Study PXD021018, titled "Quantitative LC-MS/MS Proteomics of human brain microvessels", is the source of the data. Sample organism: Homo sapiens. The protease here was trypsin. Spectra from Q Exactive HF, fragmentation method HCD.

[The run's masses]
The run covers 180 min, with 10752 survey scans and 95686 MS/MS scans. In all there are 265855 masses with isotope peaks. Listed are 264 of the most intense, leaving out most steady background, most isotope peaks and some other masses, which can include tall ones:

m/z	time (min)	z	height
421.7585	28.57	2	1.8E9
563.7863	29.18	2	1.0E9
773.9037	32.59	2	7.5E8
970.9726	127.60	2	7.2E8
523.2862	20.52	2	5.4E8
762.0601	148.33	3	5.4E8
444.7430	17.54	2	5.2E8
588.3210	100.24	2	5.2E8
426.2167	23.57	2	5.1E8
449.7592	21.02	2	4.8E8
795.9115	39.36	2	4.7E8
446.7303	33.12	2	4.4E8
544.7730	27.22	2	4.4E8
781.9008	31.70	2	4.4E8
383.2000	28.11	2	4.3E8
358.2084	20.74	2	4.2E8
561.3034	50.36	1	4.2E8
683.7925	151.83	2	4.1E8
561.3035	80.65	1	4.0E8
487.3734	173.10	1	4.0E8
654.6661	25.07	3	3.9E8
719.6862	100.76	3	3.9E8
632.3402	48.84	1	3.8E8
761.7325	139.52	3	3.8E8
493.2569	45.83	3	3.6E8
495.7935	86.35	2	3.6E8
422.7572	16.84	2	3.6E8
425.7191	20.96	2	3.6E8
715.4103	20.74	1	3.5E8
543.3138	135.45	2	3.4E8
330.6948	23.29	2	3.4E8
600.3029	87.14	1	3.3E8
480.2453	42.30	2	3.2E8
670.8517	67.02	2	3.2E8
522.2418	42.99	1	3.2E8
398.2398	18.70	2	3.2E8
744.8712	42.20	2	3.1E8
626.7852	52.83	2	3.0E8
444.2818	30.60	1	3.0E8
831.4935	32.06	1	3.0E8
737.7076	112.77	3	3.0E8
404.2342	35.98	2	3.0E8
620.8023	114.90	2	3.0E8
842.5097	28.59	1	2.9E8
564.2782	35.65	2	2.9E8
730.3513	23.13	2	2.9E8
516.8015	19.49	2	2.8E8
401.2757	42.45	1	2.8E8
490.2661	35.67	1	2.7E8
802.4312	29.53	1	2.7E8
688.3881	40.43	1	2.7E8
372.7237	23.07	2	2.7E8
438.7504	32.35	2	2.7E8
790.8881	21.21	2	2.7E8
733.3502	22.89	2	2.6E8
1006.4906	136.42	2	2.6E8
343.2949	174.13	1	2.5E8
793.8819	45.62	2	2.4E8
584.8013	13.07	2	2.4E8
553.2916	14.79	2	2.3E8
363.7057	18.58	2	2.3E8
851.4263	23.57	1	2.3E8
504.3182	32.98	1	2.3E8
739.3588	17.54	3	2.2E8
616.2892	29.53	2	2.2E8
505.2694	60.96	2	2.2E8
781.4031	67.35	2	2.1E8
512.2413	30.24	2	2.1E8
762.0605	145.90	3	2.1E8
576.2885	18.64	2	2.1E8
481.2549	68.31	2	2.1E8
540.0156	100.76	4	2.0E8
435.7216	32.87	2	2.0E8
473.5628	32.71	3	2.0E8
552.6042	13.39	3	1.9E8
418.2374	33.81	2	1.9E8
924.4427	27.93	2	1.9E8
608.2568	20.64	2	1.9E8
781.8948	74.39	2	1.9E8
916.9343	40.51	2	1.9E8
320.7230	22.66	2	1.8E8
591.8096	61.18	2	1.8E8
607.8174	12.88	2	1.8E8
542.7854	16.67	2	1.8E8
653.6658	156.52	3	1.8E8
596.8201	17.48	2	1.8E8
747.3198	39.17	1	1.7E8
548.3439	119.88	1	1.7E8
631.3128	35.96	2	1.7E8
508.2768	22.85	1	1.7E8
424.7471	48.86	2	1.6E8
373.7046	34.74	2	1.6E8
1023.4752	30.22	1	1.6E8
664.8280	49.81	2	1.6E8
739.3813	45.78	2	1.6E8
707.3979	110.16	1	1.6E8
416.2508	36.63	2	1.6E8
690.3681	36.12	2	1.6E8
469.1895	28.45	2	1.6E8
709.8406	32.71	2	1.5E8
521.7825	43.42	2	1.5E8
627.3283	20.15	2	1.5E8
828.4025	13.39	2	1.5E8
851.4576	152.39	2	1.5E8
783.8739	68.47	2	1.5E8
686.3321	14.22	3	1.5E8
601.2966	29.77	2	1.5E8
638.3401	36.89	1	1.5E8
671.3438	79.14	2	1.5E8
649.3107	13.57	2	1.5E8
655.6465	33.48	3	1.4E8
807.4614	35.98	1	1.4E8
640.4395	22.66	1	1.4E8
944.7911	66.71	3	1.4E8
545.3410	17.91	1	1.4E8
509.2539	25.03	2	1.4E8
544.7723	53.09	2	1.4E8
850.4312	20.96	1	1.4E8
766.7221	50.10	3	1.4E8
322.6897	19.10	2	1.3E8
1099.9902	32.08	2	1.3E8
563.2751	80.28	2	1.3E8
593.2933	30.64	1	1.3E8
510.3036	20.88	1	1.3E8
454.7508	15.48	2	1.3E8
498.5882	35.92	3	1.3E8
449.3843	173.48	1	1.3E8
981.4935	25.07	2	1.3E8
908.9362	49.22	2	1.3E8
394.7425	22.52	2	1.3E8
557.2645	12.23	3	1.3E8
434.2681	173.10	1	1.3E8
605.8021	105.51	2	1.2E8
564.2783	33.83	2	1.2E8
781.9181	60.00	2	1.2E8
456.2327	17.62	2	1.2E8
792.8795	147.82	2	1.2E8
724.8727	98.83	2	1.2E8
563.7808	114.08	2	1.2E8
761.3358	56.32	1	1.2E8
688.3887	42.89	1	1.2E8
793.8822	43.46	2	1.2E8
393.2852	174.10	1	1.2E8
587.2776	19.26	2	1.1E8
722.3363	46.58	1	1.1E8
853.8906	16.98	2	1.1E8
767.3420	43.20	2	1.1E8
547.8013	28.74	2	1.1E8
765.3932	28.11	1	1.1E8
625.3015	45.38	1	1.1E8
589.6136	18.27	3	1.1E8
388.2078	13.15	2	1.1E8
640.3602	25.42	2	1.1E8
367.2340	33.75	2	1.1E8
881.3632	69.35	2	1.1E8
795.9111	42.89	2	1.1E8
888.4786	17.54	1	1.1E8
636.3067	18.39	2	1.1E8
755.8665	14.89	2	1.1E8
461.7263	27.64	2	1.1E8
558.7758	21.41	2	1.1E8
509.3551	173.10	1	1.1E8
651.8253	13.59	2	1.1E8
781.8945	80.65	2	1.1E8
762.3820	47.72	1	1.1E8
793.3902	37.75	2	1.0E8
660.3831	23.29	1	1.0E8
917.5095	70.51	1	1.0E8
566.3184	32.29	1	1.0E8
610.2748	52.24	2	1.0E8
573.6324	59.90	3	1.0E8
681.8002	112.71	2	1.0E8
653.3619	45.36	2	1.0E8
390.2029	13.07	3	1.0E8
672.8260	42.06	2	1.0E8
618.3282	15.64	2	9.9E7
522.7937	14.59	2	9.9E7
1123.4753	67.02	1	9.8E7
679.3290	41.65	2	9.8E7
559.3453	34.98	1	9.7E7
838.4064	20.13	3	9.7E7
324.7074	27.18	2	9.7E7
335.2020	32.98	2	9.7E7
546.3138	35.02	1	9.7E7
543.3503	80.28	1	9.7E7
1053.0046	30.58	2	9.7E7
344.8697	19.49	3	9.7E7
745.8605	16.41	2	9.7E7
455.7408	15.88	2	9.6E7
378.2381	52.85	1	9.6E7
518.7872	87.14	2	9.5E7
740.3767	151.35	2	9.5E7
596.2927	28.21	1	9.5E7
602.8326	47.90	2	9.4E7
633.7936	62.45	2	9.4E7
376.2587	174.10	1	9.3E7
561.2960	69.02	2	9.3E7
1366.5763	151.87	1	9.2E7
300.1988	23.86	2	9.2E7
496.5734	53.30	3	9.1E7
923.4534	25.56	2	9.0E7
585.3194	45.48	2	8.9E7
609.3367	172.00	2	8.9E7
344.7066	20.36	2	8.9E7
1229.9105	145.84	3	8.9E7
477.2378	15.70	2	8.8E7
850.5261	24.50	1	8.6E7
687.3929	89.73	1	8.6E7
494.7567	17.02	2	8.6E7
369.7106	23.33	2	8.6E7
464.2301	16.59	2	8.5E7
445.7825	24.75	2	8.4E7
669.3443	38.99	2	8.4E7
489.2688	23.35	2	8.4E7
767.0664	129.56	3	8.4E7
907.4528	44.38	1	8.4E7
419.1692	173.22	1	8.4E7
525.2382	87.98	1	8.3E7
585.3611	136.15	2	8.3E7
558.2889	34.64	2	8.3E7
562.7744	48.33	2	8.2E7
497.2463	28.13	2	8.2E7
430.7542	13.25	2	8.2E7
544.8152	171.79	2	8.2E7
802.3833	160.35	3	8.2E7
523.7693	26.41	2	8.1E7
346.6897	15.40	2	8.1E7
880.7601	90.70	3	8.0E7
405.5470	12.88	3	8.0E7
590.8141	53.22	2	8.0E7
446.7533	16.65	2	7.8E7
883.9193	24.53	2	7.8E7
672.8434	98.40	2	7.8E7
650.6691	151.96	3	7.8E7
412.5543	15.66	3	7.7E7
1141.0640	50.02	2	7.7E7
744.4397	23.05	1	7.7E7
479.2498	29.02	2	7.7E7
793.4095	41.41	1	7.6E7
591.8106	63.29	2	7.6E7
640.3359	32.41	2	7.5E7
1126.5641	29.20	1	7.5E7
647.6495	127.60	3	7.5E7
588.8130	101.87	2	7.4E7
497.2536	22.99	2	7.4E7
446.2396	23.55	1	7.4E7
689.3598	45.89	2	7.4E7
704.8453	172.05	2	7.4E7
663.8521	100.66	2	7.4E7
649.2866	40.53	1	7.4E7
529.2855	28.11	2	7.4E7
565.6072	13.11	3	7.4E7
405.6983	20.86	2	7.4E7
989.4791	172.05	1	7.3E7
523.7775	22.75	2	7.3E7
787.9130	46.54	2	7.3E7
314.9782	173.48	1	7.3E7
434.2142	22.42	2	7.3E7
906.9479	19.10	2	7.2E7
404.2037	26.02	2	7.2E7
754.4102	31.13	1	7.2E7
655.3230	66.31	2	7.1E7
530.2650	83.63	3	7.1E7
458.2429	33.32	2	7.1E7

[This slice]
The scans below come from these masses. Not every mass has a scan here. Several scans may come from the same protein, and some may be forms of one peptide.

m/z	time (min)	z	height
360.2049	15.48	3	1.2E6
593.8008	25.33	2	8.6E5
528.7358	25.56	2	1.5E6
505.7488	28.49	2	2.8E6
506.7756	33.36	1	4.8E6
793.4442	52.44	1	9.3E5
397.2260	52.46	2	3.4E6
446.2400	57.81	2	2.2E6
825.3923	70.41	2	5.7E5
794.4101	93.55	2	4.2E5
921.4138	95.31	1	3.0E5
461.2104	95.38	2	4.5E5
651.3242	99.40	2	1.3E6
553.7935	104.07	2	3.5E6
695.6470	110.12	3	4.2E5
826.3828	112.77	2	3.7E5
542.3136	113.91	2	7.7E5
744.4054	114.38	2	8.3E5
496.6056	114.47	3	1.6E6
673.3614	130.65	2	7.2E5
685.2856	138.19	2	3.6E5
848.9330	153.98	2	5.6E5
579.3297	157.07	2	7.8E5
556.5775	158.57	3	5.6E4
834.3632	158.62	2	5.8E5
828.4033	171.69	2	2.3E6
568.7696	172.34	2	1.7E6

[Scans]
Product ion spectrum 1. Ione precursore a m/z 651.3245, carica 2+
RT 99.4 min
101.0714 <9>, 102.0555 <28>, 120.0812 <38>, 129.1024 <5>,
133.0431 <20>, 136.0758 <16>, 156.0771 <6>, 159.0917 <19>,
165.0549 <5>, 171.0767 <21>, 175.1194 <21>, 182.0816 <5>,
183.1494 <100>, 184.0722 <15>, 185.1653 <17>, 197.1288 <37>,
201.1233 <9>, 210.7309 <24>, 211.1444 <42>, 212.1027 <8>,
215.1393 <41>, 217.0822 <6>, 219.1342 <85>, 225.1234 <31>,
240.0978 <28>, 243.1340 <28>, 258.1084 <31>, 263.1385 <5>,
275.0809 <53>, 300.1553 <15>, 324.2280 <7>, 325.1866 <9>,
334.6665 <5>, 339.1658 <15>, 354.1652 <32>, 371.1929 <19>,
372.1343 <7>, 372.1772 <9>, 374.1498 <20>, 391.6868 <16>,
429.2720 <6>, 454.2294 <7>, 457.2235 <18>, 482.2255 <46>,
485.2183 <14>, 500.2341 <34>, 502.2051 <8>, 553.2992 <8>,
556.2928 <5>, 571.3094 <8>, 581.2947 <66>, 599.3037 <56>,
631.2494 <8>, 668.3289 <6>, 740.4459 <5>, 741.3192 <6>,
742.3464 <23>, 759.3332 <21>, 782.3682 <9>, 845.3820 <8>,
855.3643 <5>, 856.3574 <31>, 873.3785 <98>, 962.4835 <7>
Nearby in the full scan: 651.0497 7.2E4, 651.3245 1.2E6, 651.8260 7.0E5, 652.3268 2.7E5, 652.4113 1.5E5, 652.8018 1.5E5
Peak identities:
219.13: y2
429.27: y4
243.13: b2
372.18: b3
500.23: b4
599.30: b5
759.33: b6
873.38: b7
201.12: y2-H2O
225.12: b2-H2O
354.17: b3-H2O
482.23: b4-H2O
581.29: b5-H2O
741.32: b6-H2O
855.36: b7-H2O
856.36: b7-NH3
102.06: a1
215.14: a2
571.31: a5
845.38: a7
183.15: internal-PI-CO
211.14: internal-PI
212.10: internal-NP
240.10: internal-EQ-H2O
258.11: internal-EQ
275.08: internal-C[Carbamidomethyl]N
324.23: internal-PII
325.19: internal-NPI
371.19: internal-LEQ
372.13: internal-C[Carbamidomethyl]NP
374.15: internal-VC[Carbamidomethyl]N
485.22: internal-C[Carbamidomethyl]NPI
502.21: internal-QVC[Carbamidomethyl]N
101.07: immonium Q
133.04: immonium C(cam)
Proposed peptide: ELEQVC[Carbamidomethyl]NPIIS
Match confidence: 0.99

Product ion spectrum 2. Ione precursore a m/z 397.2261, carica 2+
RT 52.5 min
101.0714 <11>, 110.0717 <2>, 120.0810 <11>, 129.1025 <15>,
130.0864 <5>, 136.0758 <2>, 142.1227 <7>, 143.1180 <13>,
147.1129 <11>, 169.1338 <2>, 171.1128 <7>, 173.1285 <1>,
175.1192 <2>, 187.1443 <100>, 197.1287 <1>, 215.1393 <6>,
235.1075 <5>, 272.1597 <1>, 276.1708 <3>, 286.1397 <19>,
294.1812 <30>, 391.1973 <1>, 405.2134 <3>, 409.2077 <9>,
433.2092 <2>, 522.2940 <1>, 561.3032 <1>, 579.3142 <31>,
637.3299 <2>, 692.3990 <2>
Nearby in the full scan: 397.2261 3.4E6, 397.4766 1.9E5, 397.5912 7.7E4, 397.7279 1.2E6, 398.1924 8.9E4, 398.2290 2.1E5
Peak identities:
147.11: y1
294.18: y2
409.21: y3
522.29: y4
579.31: y5
692.40: y6
215.14: b2
272.16: b3
129.10: y1-H2O
130.09: y1-NH3
276.17: y2-H2O
391.20: y3-H2O
561.30: y5-H2O
197.13: b2-H2O
187.14: a2
143.12: internal-IG-CO
171.11: internal-IG
286.14: internal-GID
433.21: internal-GIDF
120.08: immonium F
Proposed peptide: TIGIDFK
Match confidence: 0.99

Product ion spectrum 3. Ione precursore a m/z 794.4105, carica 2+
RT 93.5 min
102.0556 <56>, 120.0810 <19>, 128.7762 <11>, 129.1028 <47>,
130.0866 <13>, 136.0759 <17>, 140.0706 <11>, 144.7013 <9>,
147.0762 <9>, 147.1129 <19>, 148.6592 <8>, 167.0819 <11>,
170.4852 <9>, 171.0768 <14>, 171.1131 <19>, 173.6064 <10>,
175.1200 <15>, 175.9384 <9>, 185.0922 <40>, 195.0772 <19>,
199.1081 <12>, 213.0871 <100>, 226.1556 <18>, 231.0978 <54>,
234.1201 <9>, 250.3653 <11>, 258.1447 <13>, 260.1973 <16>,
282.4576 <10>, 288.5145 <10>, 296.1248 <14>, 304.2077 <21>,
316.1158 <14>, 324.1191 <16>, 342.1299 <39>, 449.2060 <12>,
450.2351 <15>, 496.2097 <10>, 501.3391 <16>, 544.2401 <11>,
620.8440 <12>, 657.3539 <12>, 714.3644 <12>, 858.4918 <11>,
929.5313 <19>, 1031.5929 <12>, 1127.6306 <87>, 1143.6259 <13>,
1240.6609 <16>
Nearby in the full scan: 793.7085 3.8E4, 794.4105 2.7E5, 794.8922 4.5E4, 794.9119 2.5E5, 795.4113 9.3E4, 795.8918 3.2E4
Peak identities:
147.11: y1
260.20: y2
501.34: y4
858.49: y7
929.53: y8
1127.63: y10
231.10: b2
129.10: y1-H2O
130.09: y1-NH3
213.09: b2-H2O
342.13: b3-H2O
102.06: a1
171.11: internal-TP-CO
199.11: internal-TP
316.12: internal-AED
Proposed peptide: ETETPTAEDIQLLK
Match confidence: 0.99

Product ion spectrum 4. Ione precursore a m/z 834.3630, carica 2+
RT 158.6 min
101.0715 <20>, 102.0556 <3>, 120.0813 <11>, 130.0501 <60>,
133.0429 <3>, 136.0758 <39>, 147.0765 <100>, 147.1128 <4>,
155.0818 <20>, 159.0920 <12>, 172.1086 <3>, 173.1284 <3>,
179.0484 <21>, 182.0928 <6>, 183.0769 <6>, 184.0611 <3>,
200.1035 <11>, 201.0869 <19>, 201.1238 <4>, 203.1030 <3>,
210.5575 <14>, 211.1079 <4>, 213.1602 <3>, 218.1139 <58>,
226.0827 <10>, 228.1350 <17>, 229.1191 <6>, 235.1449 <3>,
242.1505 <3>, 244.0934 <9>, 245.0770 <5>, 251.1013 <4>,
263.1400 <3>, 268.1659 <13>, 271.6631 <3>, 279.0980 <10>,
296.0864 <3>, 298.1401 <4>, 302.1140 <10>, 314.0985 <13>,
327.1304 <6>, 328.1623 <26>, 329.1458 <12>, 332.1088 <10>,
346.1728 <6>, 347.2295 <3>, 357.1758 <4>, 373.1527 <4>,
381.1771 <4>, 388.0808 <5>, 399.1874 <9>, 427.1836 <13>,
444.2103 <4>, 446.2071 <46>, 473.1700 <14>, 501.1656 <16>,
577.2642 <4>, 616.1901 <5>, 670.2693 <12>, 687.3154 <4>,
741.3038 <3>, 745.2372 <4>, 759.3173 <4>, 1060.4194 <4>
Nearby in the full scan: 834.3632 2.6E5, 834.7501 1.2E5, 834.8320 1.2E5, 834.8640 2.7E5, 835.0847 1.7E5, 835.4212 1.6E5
Peak identities:
147.08: y1
218.11: y2
346.17: y3
245.08: b2
332.11: b3
759.32: b7
1060.42: b9
130.05: y1-NH3
200.10: y2-H2O
201.09: y2-NH3
328.16: y3-H2O
329.15: y3-NH3
314.10: b3-H2O
427.18: b4-H2O
670.27: b6-H2O
741.30: b7-H2O
102.06: a1
173.13: internal-SL-CO
201.12: internal-SL
228.14: internal-VQ
235.14: internal-YV-CO
242.15: internal-LQ
244.09: internal-QD
251.10: internal-DY-CO
263.14: internal-YV
279.10: internal-DY
302.11: internal-WD
357.18: internal-LQD
373.15: internal-DAW
444.21: internal-DSLQ
101.07: immonium Q
136.08: immonium Y
159.09: immonium W
Proposed peptide: EDSLQDAWDYVQAQ
Match confidence: 0.99

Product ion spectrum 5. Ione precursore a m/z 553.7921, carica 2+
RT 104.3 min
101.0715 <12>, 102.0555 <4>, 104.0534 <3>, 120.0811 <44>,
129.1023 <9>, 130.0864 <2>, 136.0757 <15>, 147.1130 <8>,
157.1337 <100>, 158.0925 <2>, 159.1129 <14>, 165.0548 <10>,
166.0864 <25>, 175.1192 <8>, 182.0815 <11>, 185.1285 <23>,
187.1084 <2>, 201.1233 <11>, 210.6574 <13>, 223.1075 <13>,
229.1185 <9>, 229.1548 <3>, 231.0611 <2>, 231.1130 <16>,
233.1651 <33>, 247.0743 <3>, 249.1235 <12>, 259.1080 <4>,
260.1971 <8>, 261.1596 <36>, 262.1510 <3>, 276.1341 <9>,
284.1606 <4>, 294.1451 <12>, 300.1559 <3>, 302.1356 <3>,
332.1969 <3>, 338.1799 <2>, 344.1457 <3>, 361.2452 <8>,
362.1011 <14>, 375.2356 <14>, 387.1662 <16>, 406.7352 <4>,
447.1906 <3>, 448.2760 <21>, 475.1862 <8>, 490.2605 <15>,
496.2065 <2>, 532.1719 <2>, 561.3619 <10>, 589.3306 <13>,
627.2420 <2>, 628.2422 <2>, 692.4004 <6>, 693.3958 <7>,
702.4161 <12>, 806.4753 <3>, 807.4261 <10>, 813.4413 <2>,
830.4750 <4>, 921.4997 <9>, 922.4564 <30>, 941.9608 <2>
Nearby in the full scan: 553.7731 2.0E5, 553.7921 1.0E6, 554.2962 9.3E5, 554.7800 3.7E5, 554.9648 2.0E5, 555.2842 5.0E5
Peak identities:
147.11: y1
260.20: y2
361.25: y3
448.28: y4
561.36: y5
692.40: y6
807.43: y7
922.46: y8
185.13: b2
300.16: b3
129.10: y1-H2O
130.09: y1-NH3
157.13: a2
344.15: internal-LDD
362.10: internal-DDM
447.19: internal-DMIS
475.19: internal-LDDM
104.05: immonium M
Proposed peptide: ALDDMISTLK
Match confidence: 0.99

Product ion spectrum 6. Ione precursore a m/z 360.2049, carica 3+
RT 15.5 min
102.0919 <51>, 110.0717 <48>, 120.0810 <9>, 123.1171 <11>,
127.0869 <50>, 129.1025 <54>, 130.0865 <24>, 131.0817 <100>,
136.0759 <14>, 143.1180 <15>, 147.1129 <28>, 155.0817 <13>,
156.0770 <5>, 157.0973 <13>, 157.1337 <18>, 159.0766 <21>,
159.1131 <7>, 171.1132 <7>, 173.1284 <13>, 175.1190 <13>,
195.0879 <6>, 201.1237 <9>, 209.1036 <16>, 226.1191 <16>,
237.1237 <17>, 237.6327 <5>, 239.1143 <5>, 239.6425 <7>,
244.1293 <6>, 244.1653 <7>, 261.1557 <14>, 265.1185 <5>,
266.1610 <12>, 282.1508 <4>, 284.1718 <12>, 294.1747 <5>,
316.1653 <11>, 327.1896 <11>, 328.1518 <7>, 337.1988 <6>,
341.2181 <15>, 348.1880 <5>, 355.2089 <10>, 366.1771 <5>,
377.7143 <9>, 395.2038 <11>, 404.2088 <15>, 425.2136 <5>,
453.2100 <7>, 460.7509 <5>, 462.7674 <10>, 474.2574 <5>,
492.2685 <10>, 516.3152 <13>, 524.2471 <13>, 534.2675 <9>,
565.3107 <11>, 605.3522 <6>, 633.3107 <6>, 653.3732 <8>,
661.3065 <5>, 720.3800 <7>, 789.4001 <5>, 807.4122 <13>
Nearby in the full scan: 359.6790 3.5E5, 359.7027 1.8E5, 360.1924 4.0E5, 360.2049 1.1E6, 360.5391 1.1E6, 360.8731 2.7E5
Peak identities: nothing assigned
Proposed peptide: no peptide assigned

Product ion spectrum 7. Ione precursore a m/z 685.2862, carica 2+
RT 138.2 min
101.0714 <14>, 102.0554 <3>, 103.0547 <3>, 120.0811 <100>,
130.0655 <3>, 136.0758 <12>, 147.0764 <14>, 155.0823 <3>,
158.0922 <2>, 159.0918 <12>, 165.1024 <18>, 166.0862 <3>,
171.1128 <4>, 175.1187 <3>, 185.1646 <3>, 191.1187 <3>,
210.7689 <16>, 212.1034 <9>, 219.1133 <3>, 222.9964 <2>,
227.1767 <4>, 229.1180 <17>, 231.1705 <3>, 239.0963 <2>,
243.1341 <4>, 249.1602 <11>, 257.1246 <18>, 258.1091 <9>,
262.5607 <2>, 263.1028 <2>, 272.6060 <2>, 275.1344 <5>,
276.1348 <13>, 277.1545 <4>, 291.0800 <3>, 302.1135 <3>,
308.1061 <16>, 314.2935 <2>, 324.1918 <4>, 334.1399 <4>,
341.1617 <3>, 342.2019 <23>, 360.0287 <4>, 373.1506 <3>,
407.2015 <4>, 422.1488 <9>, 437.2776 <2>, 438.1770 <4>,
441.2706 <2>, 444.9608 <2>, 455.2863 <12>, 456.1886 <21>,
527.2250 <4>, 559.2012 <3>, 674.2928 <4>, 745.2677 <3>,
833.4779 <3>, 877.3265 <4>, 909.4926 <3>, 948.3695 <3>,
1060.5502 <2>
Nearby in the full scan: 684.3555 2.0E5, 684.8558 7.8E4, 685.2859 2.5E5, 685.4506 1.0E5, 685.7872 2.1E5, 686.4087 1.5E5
Peak identities:
147.08: y2
275.13: y3
308.11: b2
422.15: b3
877.33: b7
948.37: b8
257.12: y3-H2O
258.11: y3-NH3
559.20: b5-NH3
334.14: internal-DAF
341.16: internal-PGW
373.15: internal-WDA
456.19: internal-PGWD
527.23: internal-PGWDA
674.29: internal-PGWDAF
101.07: immonium Q
120.08: immonium F
159.09: immonium W
Proposed peptide: FC[Carbamidomethyl]NPGWDAFQGA
Match confidence: 0.99

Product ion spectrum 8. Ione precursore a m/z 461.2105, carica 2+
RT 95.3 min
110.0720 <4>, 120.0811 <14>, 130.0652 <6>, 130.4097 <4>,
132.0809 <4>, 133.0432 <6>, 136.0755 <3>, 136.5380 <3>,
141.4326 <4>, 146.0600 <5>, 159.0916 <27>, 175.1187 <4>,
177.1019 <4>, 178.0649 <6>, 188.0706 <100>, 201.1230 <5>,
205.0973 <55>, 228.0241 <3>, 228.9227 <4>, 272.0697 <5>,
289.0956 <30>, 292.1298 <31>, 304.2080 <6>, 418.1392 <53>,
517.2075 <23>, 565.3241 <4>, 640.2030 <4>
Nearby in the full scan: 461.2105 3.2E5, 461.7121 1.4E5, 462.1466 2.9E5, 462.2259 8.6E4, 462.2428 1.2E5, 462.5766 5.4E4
Peak identities:
205.10: y1
292.13: y2
289.10: b2
418.14: b3
517.21: b4
272.07: b2-NH3
133.04: a1
201.12: internal-IS
159.09: immonium W
Proposed peptide: C[Carbamidomethyl]QEVISW
Match confidence: 0.98

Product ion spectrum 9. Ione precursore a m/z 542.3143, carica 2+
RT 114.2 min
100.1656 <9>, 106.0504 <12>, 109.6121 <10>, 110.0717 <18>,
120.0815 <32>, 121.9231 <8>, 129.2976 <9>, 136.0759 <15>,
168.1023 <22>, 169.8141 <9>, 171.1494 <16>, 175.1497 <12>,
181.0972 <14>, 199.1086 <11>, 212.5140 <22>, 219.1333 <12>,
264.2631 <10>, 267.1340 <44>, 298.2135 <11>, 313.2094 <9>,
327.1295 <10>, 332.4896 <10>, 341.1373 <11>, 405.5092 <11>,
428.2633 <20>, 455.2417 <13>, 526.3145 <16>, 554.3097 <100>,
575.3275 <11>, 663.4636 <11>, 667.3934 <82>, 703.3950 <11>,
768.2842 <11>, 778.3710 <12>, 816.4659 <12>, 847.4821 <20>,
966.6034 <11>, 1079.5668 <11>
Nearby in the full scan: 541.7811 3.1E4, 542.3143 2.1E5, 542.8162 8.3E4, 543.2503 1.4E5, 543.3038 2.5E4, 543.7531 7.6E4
Peak identities:
106.05: y1
219.13: y2
455.24: b4
554.31: b5
667.39: b6
847.48: b8-H2O
526.31: a5
181.10: internal-PT-H2O
199.11: internal-PT
110.07: immonium H
120.08: immonium F
Proposed peptide: IGFHVIPTIS
Match confidence: 0.99

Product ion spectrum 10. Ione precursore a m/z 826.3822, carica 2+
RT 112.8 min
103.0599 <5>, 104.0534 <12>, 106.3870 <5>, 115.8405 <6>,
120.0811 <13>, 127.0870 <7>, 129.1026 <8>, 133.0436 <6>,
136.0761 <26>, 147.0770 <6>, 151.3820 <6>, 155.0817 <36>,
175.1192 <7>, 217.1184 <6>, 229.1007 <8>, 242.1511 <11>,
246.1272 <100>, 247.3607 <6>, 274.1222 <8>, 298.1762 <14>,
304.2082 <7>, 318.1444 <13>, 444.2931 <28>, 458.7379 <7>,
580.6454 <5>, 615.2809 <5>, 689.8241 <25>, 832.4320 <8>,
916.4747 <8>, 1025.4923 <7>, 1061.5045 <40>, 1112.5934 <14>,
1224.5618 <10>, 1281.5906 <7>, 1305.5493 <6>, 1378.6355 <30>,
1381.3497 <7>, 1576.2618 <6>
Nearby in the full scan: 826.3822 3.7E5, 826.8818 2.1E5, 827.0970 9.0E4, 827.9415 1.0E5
Peak identities:
175.12: y1
444.29: y4
832.43: y7
1061.50: y10
1224.56: y11
1281.59: y12
1378.64: y13
689.82: y13++
274.12: b2
133.04: a1
246.13: a2
127.09: internal-PG-CO
155.08: internal-PG
318.14: internal-PGY
136.08: immonium Y
Proposed peptide: C[Carbamidomethyl]LPGYGGDLC[Carbamidomethyl]DVGLR
Match confidence: 0.99

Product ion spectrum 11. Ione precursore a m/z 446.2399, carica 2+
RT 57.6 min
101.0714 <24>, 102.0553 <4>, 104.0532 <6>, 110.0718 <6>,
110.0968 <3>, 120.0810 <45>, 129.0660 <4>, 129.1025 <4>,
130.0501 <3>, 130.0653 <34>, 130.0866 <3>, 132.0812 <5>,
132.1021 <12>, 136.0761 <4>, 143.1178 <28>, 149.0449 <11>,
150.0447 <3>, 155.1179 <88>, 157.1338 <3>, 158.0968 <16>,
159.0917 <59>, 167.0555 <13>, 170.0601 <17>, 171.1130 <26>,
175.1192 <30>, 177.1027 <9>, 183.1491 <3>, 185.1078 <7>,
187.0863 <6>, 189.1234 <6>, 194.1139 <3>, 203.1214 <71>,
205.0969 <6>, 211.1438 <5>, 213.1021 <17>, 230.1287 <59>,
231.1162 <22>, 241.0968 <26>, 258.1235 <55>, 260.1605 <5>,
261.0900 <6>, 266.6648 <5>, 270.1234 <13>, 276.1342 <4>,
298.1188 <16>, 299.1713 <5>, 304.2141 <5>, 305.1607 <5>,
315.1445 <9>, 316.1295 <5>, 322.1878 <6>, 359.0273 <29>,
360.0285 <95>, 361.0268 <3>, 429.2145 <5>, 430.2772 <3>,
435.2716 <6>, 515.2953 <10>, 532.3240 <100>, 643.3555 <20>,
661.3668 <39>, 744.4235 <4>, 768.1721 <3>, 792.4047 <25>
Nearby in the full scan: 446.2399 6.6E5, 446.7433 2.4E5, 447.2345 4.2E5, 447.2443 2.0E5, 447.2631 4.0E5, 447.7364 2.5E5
Peak identities:
175.12: y1
322.19: y2
435.27: y3
532.32: y4
266.66: y4++
661.37: y5
792.40: y6
231.12: b2
305.16: y2-NH3
515.30: y4-NH3
643.36: y5-H2O
203.12: a2
102.06: immonium E
104.05: immonium M
120.08: immonium F
Proposed peptide: VMEPLFR
Match confidence: 0.99

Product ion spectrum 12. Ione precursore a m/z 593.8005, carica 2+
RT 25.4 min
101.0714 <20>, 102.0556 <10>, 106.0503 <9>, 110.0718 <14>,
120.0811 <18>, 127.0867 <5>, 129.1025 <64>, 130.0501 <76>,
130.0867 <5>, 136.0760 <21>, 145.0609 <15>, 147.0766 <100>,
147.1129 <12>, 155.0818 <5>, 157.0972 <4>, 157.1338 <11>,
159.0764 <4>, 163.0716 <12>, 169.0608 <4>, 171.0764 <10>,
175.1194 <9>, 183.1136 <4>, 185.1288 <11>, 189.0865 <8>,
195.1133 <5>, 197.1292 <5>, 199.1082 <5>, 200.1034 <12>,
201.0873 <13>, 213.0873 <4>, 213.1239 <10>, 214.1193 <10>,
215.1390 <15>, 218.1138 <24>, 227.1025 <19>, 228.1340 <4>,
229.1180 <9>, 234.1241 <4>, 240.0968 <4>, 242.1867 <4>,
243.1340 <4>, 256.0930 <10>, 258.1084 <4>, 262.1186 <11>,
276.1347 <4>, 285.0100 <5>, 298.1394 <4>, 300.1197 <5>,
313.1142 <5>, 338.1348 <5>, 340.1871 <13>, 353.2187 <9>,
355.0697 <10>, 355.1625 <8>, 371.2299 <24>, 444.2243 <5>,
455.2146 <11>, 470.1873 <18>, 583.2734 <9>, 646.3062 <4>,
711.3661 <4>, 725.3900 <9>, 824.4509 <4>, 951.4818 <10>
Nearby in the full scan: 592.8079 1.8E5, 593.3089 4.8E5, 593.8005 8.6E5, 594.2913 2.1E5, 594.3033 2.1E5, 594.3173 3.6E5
Peak identities:
147.08: y1
218.11: y2
242.19: b2
371.23: b3
130.05: y1-NH3
200.10: y2-H2O
201.09: y2-NH3
353.22: b3-H2O
951.48: b9-H2O
340.19: internal-IEP
455.21: internal-PELD
101.07: immonium Q
102.06: immonium E
Proposed peptide: KIEPELDGSAQ
Match confidence: 0.60

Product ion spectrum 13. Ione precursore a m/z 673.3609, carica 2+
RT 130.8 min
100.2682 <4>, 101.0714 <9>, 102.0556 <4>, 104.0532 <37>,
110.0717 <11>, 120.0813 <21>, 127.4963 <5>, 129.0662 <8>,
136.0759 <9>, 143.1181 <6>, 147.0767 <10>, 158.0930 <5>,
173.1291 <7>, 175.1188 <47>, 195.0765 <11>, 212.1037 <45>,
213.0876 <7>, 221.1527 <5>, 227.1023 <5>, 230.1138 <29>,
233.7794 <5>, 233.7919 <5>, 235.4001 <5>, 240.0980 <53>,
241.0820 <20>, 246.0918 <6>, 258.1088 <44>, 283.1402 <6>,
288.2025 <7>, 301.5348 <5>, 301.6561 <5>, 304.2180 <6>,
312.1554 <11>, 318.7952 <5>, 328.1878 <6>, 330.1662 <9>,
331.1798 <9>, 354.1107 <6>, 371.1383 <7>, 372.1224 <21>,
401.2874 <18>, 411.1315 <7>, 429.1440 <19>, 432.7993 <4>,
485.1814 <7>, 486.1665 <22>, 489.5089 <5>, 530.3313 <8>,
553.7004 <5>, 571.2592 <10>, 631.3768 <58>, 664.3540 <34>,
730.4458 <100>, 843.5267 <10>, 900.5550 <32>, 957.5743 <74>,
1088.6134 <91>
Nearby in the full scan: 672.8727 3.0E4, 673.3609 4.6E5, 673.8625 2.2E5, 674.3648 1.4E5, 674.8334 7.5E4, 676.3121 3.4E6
Peak identities:
175.12: y1
288.20: y2
401.29: y3
530.33: y4
631.38: y5
730.45: y6
843.53: y7
900.56: y8
957.57: y9
1088.61: y10
258.11: b2
158.09: y1-NH3
240.10: b2-H2O
241.08: b2-NH3
371.14: b3-H2O
372.12: b3-NH3
429.14: b4-NH3
485.18: b5-H2O
486.17: b5-NH3
101.07: a1
230.11: a2
664.35: precursor-H2O++
246.09: internal-MGG
312.16: internal-VTE-H2O
330.17: internal-VTE
102.06: immonium E
104.05: immonium M
Proposed peptide: QEMGGIVTELIR
Match confidence: 0.99

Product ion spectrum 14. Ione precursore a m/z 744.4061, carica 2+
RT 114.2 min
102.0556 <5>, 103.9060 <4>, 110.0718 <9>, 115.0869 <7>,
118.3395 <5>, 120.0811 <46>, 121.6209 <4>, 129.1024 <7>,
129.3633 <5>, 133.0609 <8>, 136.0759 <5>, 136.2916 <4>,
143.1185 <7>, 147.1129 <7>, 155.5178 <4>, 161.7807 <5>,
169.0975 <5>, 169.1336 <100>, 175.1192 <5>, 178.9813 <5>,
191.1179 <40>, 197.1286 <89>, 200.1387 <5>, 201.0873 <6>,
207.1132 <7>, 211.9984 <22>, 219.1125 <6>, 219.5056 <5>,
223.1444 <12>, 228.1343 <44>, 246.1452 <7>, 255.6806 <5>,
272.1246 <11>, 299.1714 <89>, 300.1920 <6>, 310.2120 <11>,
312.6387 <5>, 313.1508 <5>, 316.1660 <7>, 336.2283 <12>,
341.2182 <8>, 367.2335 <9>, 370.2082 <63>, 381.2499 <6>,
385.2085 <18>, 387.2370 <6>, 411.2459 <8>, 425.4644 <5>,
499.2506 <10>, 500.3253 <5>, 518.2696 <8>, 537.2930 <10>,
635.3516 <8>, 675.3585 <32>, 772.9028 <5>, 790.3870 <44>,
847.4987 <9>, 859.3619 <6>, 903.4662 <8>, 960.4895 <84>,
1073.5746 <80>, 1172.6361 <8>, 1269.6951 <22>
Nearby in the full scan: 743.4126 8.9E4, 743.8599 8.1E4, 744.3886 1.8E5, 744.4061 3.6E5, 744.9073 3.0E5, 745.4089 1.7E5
Peak identities:
175.12: y1
411.25: y3
675.36: y5
790.39: y6
903.47: y7
960.49: y8
1073.57: y9
537.29: y9++
1172.64: y10
1269.70: y11
635.35: y11++
219.11: b2
316.17: b3
191.12: a2
310.21: internal-PVL
367.23: internal-PVLG
110.07: immonium H
120.08: immonium F
136.08: immonium Y
Proposed peptide: AFPVLGIDYTHVR
Match confidence: 0.99

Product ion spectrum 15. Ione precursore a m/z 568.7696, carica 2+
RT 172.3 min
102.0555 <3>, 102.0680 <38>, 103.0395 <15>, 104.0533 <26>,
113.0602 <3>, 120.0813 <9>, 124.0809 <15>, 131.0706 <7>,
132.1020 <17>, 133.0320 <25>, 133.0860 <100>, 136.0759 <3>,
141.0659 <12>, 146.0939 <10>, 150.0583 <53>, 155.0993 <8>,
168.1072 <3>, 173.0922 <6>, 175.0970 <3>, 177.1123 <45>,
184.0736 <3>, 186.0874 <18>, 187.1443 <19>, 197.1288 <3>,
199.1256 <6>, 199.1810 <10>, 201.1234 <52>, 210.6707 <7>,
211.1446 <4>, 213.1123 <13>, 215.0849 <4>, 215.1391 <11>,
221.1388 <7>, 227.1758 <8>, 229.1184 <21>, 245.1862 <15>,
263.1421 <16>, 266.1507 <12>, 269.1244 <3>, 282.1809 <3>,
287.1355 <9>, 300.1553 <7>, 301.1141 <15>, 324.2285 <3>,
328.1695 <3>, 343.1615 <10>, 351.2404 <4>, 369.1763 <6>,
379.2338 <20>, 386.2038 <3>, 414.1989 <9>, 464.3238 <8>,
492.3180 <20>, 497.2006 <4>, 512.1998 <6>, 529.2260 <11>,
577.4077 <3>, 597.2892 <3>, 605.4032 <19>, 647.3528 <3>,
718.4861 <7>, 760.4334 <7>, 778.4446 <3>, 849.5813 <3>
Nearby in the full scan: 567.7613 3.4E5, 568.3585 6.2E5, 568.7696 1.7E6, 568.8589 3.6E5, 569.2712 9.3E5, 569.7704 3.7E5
Peak identities:
150.06: y1
263.14: y2
229.12: b2
300.16: b3
414.20: b4
529.23: b5
512.20: b5-NH3
201.12: a2
386.20: a4
301.11: internal-AND
343.16: internal-NDI
104.05: immonium M
Proposed peptide: DLANDIMTLM
Match confidence: 0.99

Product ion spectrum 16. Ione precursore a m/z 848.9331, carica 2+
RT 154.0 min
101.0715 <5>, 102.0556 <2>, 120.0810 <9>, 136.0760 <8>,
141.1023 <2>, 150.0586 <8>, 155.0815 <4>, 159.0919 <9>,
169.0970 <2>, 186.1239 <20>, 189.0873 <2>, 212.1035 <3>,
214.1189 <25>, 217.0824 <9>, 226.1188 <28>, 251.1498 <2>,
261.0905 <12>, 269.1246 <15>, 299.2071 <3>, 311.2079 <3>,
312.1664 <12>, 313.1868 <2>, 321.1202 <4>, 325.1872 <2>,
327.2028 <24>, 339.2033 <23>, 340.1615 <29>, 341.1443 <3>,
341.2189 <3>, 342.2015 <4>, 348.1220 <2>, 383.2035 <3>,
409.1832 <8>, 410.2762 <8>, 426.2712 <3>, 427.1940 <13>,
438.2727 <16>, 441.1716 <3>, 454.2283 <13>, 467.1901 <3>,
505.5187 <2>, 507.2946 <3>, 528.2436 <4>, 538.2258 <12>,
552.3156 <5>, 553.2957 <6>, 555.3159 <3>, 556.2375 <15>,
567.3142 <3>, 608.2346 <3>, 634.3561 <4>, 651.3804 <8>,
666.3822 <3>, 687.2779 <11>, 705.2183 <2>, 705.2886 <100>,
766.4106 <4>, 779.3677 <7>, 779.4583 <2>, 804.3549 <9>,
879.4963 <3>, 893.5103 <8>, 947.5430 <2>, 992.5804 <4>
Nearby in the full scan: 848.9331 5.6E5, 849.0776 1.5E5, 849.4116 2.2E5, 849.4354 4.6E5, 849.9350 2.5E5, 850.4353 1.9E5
Peak identities:
150.06: y1
608.23: y7
705.29: y8
804.35: y9
214.12: b2
327.20: b3
555.32: b5
893.51: b8
992.58: b9
261.09: y2-H2O
348.12: y3-H2O
687.28: y8-H2O
634.36: b6-H2O
186.12: a2
299.21: a3
155.08: internal-PG
189.09: internal-SE-CO
212.10: internal-PGG
217.08: internal-SE
226.12: internal-PQ
269.12: internal-PGGG
339.20: internal-PQL
340.16: internal-PGGGA
341.14: internal-DPQ
341.22: internal-QLV
342.20: internal-LLD
427.19: internal-PGGGAS
438.27: internal-PQLV
454.23: internal-LDPQ
101.07: immonium Q
102.06: immonium E
Proposed peptide: NVLLDPQLVPGGGASEM
Match confidence: 0.90

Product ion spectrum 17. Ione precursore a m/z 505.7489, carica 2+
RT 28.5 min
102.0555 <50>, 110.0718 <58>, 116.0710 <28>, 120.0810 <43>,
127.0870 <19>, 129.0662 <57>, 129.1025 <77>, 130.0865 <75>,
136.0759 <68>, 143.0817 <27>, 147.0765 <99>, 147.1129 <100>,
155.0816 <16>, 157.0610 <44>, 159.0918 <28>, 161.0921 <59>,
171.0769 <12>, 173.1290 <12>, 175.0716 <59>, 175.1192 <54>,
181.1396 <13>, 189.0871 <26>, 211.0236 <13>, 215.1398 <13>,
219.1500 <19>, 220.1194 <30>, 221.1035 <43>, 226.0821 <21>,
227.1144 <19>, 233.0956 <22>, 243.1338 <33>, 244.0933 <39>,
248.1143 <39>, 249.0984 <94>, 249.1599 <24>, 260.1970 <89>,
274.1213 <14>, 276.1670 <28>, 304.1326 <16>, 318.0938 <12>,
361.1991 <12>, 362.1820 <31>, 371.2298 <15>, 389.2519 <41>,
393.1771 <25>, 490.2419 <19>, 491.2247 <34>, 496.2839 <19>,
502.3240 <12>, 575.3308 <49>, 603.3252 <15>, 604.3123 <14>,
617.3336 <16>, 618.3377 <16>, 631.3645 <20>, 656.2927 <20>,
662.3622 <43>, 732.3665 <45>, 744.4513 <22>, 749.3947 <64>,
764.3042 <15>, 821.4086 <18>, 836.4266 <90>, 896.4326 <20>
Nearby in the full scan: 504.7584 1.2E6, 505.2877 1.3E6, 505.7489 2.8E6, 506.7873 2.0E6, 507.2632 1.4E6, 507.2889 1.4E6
Peak identities:
175.12: y1
276.17: y2
389.25: y3
575.33: y4
662.36: y5
749.39: y6
836.43: y7
175.07: b2
732.37: y6-NH3
157.06: b2-H2O
244.09: b3-H2O
147.08: a2
159.09: immonium W
Proposed peptide: SSSSSWLTR
Match confidence: 0.99

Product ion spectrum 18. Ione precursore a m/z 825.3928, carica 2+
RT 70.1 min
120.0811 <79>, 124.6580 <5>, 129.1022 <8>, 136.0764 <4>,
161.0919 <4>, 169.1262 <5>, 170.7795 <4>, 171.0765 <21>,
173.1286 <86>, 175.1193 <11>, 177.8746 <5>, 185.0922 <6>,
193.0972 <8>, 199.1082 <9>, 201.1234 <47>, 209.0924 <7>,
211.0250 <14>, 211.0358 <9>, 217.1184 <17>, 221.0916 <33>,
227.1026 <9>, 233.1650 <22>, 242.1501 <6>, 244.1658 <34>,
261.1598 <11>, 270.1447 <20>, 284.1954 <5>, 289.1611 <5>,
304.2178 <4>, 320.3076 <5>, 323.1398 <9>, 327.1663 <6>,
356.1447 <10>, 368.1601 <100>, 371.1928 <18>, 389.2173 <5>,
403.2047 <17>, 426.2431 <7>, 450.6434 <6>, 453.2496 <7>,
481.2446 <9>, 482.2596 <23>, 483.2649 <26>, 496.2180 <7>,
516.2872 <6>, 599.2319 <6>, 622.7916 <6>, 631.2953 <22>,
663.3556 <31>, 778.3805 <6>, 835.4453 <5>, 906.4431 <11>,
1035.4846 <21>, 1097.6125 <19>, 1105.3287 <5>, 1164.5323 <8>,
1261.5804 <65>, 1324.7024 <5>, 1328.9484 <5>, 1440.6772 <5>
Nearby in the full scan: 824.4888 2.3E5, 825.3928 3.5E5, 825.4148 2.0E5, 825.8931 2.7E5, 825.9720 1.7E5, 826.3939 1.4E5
Peak identities:
175.12: y1
289.16: y2
403.20: y3
516.29: y4
663.36: y5
778.38: y6
906.44: y7
1035.48: y8
1164.53: y9
1261.58: y10
631.30: y10++
201.12: b2
270.14: b3-H2O
371.19: b4-H2O
173.13: a2
199.11: internal-TP
209.09: internal-PE-H2O
227.10: internal-PE
233.17: internal-FI-CO
261.16: internal-FI
356.14: internal-PEE
599.23: internal-PEEQD
120.08: immonium F
Proposed peptide: SISTPEEQDFINNR
Match confidence: 0.99

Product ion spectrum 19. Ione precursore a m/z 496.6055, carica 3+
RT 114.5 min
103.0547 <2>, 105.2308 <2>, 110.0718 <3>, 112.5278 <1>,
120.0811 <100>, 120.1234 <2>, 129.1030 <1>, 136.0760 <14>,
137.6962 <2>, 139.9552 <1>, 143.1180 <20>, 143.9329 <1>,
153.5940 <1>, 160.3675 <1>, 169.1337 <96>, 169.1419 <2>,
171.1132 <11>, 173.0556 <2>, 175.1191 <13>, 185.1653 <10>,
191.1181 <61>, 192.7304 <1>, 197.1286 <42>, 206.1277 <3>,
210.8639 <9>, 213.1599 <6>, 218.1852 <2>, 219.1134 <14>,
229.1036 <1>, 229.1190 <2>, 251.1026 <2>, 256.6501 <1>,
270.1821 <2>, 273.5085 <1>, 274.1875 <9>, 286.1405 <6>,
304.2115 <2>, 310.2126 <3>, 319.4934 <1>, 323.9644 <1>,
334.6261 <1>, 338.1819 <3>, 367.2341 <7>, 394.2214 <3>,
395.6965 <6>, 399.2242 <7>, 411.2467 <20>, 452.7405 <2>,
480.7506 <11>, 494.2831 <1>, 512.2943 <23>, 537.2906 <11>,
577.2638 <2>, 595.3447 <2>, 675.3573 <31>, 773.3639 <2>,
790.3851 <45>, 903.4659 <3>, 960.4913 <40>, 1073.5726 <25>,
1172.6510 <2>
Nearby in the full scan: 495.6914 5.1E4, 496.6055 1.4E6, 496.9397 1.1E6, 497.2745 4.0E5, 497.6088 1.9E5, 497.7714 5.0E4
The same neutral mass as scan 14, at another charge and at about the same time. The peaks in common include that scan's y3, y5, y6, y7, y8, y9, y9++ and y10.
Peak identities:
175.12: y1
274.19: y2
411.25: y3
206.13: y3++
512.29: y4
256.65: y4++
675.36: y5
338.18: y5++
790.39: y6
395.70: y6++
903.47: y7
960.49: y8
480.75: y8++
1073.57: y9
537.29: y9++
1172.65: y10
219.11: b2
394.22: y3-NH3
494.28: y4-H2O
773.36: y6-NH3
191.12: a2
143.12: internal-LG-CO
169.13: internal-PV-CO
171.11: internal-LG
185.17: internal-VL-CO
197.13: internal-PV
213.16: internal-VL
229.12: internal-ID
270.18: internal-VLG
286.14: internal-GID
310.21: internal-PVL
367.23: internal-PVLG
399.22: internal-LGID
595.34: internal-PVLGID
110.07: immonium H
120.08: immonium F
136.08: immonium Y
Proposed peptide: AFPVLGIDYTHVR
Match confidence: 0.99

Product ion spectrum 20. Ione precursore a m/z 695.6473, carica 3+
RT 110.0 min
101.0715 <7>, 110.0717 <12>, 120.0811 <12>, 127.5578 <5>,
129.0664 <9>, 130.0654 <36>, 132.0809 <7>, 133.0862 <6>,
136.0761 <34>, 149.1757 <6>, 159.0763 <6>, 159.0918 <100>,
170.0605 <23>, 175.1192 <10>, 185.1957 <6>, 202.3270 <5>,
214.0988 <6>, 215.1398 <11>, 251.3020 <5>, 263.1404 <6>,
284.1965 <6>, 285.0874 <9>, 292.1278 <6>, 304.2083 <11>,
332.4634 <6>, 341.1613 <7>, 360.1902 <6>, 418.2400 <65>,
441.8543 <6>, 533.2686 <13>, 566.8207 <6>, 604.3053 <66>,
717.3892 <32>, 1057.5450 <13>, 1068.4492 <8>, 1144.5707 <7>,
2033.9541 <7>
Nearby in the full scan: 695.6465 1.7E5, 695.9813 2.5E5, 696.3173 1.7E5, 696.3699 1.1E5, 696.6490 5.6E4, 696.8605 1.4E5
Peak identities:
175.12: y1
418.24: y4
533.27: y5
604.31: y6
717.39: y7
1057.55: y10
1144.57: y11
341.16: internal-PGW
110.07: immonium H
159.09: immonium W
Proposed peptide: WDGGLDHC[Carbamidomethyl]SPGWLADGSVR
Match confidence: 0.90

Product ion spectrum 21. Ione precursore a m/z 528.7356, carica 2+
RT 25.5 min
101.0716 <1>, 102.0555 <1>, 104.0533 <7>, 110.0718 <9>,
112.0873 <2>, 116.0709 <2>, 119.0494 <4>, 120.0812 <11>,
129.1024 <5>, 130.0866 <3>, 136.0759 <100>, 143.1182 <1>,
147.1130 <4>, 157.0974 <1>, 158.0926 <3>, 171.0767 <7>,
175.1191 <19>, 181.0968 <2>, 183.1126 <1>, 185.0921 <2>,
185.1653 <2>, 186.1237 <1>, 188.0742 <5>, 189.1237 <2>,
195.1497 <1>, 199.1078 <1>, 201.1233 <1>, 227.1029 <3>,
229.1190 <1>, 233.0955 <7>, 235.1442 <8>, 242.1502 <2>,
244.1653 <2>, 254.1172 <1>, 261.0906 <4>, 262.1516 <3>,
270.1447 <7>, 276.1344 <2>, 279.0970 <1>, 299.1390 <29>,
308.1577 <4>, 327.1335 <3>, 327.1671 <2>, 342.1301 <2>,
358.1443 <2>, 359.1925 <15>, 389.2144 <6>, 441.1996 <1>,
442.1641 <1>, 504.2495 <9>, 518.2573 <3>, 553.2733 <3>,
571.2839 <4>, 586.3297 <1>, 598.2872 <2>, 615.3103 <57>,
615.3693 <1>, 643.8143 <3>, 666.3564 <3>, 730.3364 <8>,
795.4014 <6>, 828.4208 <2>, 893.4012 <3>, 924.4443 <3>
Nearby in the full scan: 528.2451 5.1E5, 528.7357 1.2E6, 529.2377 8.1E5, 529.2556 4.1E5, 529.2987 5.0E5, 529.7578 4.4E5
Peak identities:
175.12: y1
518.26: y4
615.31: y5
308.16: y5++
730.34: y6
893.40: y7
327.13: b2
442.16: b3
158.09: y1-NH3
598.29: y5-NH3
299.14: a2
201.12: internal-VE-CO
229.12: internal-VE
279.10: internal-YD
441.20: internal-PDVE
102.06: immonium E
112.09: immonium R-NH3
136.08: immonium Y
Proposed peptide: YYDPDVER
Match confidence: 0.98

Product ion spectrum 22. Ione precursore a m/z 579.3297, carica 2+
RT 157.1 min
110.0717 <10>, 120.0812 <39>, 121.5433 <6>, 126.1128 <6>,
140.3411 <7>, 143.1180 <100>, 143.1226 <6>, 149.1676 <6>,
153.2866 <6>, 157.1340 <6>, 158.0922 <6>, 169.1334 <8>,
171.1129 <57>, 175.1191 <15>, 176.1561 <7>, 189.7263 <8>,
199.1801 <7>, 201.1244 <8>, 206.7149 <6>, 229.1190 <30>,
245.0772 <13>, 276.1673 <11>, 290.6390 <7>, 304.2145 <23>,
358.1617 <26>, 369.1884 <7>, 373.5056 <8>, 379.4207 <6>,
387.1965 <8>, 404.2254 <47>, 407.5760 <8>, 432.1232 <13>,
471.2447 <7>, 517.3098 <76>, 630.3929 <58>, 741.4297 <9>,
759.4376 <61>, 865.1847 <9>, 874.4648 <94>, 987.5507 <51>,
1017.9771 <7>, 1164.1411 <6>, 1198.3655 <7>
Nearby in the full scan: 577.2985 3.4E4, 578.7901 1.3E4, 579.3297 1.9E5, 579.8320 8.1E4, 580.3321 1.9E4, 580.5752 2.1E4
Peak identities:
175.12: y1
276.17: y2
404.23: y3
517.31: y4
630.39: y5
759.44: y6
874.46: y7
987.55: y8
171.11: b2
158.09: y1-NH3
387.20: y3-NH3
741.43: y6-H2O
143.12: a2
201.12: internal-LD-CO
229.12: internal-LD
245.08: internal-DE
358.16: internal-LDE
471.24: internal-LLDE
Proposed peptide: GLLDELLQTR
Match confidence: 0.99

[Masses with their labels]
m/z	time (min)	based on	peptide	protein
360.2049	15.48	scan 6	no label	-
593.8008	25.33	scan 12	KIEPELDGSAQ (uncertain)	GPI, if the peptide is right
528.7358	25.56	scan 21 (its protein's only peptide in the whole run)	YYDPDVER	LAMA3 (rests on one peptide)
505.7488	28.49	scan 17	SSSSSWLTR	EMD
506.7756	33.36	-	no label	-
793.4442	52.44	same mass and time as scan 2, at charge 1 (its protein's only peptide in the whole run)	TIGIDFK	RAB8A (or a close relative) (rests on one peptide)
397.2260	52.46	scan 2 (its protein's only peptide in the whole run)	TIGIDFK	RAB8A (or a close relative) (rests on one peptide)
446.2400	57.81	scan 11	VMEPLFR	PPP2R5D
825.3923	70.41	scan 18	SISTPEEQDFINNR	BCAN
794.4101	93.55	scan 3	ETETPTAEDIQLLK	PPP2R5D
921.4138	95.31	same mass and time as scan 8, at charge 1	C[Carbamidomethyl]QEVISW	HSPA1A
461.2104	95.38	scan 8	C[Carbamidomethyl]QEVISW	HSPA1A
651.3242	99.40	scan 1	ELEQVC[Carbamidomethyl]NPIIS	HSPA1A
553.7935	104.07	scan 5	ALDDMISTLK	CCT3
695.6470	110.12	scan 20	WDGGLDHC[Carbamidomethyl]SPGWLADGSVR	BCAN
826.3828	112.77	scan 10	C[Carbamidomethyl]LPGYGGDLC[Carbamidomethyl]DVGLR	BCAN
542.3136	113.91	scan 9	IGFHVIPTIS	SLC9A1
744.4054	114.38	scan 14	AFPVLGIDYTHVR	SLC9A1
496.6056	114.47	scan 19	AFPVLGIDYTHVR	SLC9A1
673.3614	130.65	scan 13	QEMGGIVTELIR	CD82
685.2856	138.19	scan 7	FC[Carbamidomethyl]NPGWDAFQGA	BCAN
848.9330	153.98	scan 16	NVLLDPQLVPGGGASEM	CCT3
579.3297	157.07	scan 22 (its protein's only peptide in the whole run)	GLLDELLQTR	CASP1 (or a close relative) (rests on one peptide)
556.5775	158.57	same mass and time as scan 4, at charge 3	EDSLQDAWDYVQAQ	CD82
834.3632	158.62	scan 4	EDSLQDAWDYVQAQ	CD82
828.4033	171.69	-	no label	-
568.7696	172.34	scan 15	DLANDIMTLM	AP3D1

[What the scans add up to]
- Scans 1 and 8: 2 peptides of Heat shock 70 kDa protein 1A (HSPA1A, P0DMV8). These scans cover residues 574-580 and 598-608 of its 641 residues.
- Scans 3 and 11: 2 peptides of Serine/threonine-protein phosphatase 2A 56 kDa regulatory subunit delta isoform (PPP2R5D, Q14738). These scans cover residues 399-405 and 535-548 of its 602 residues.
- Scans 4 and 13: 2 peptides of CD82 antigen (CD82, P27701). These scans cover residues 115-126 and 133-146 of its 267 residues.
- Scans 5 and 16: 2 peptides of T-complex protein 1 subunit gamma (CCT3, P49368). These scans cover residues 129-138 and 400-416 of its 545 residues.
- Scans 7, 10, 18 and 20: 4 peptides of Brevican core protein (BCAN, Q96GW7). These scans cover residues 294-312, 672-698 and 725-738 of its 911 residues.
- Scans 9, 14 and 19: 2 peptides of Sodium/hydrogen exchanger 1 (SLC9A1, P19634). These scans cover residues 88-100 and 117-126 of its 815 residues.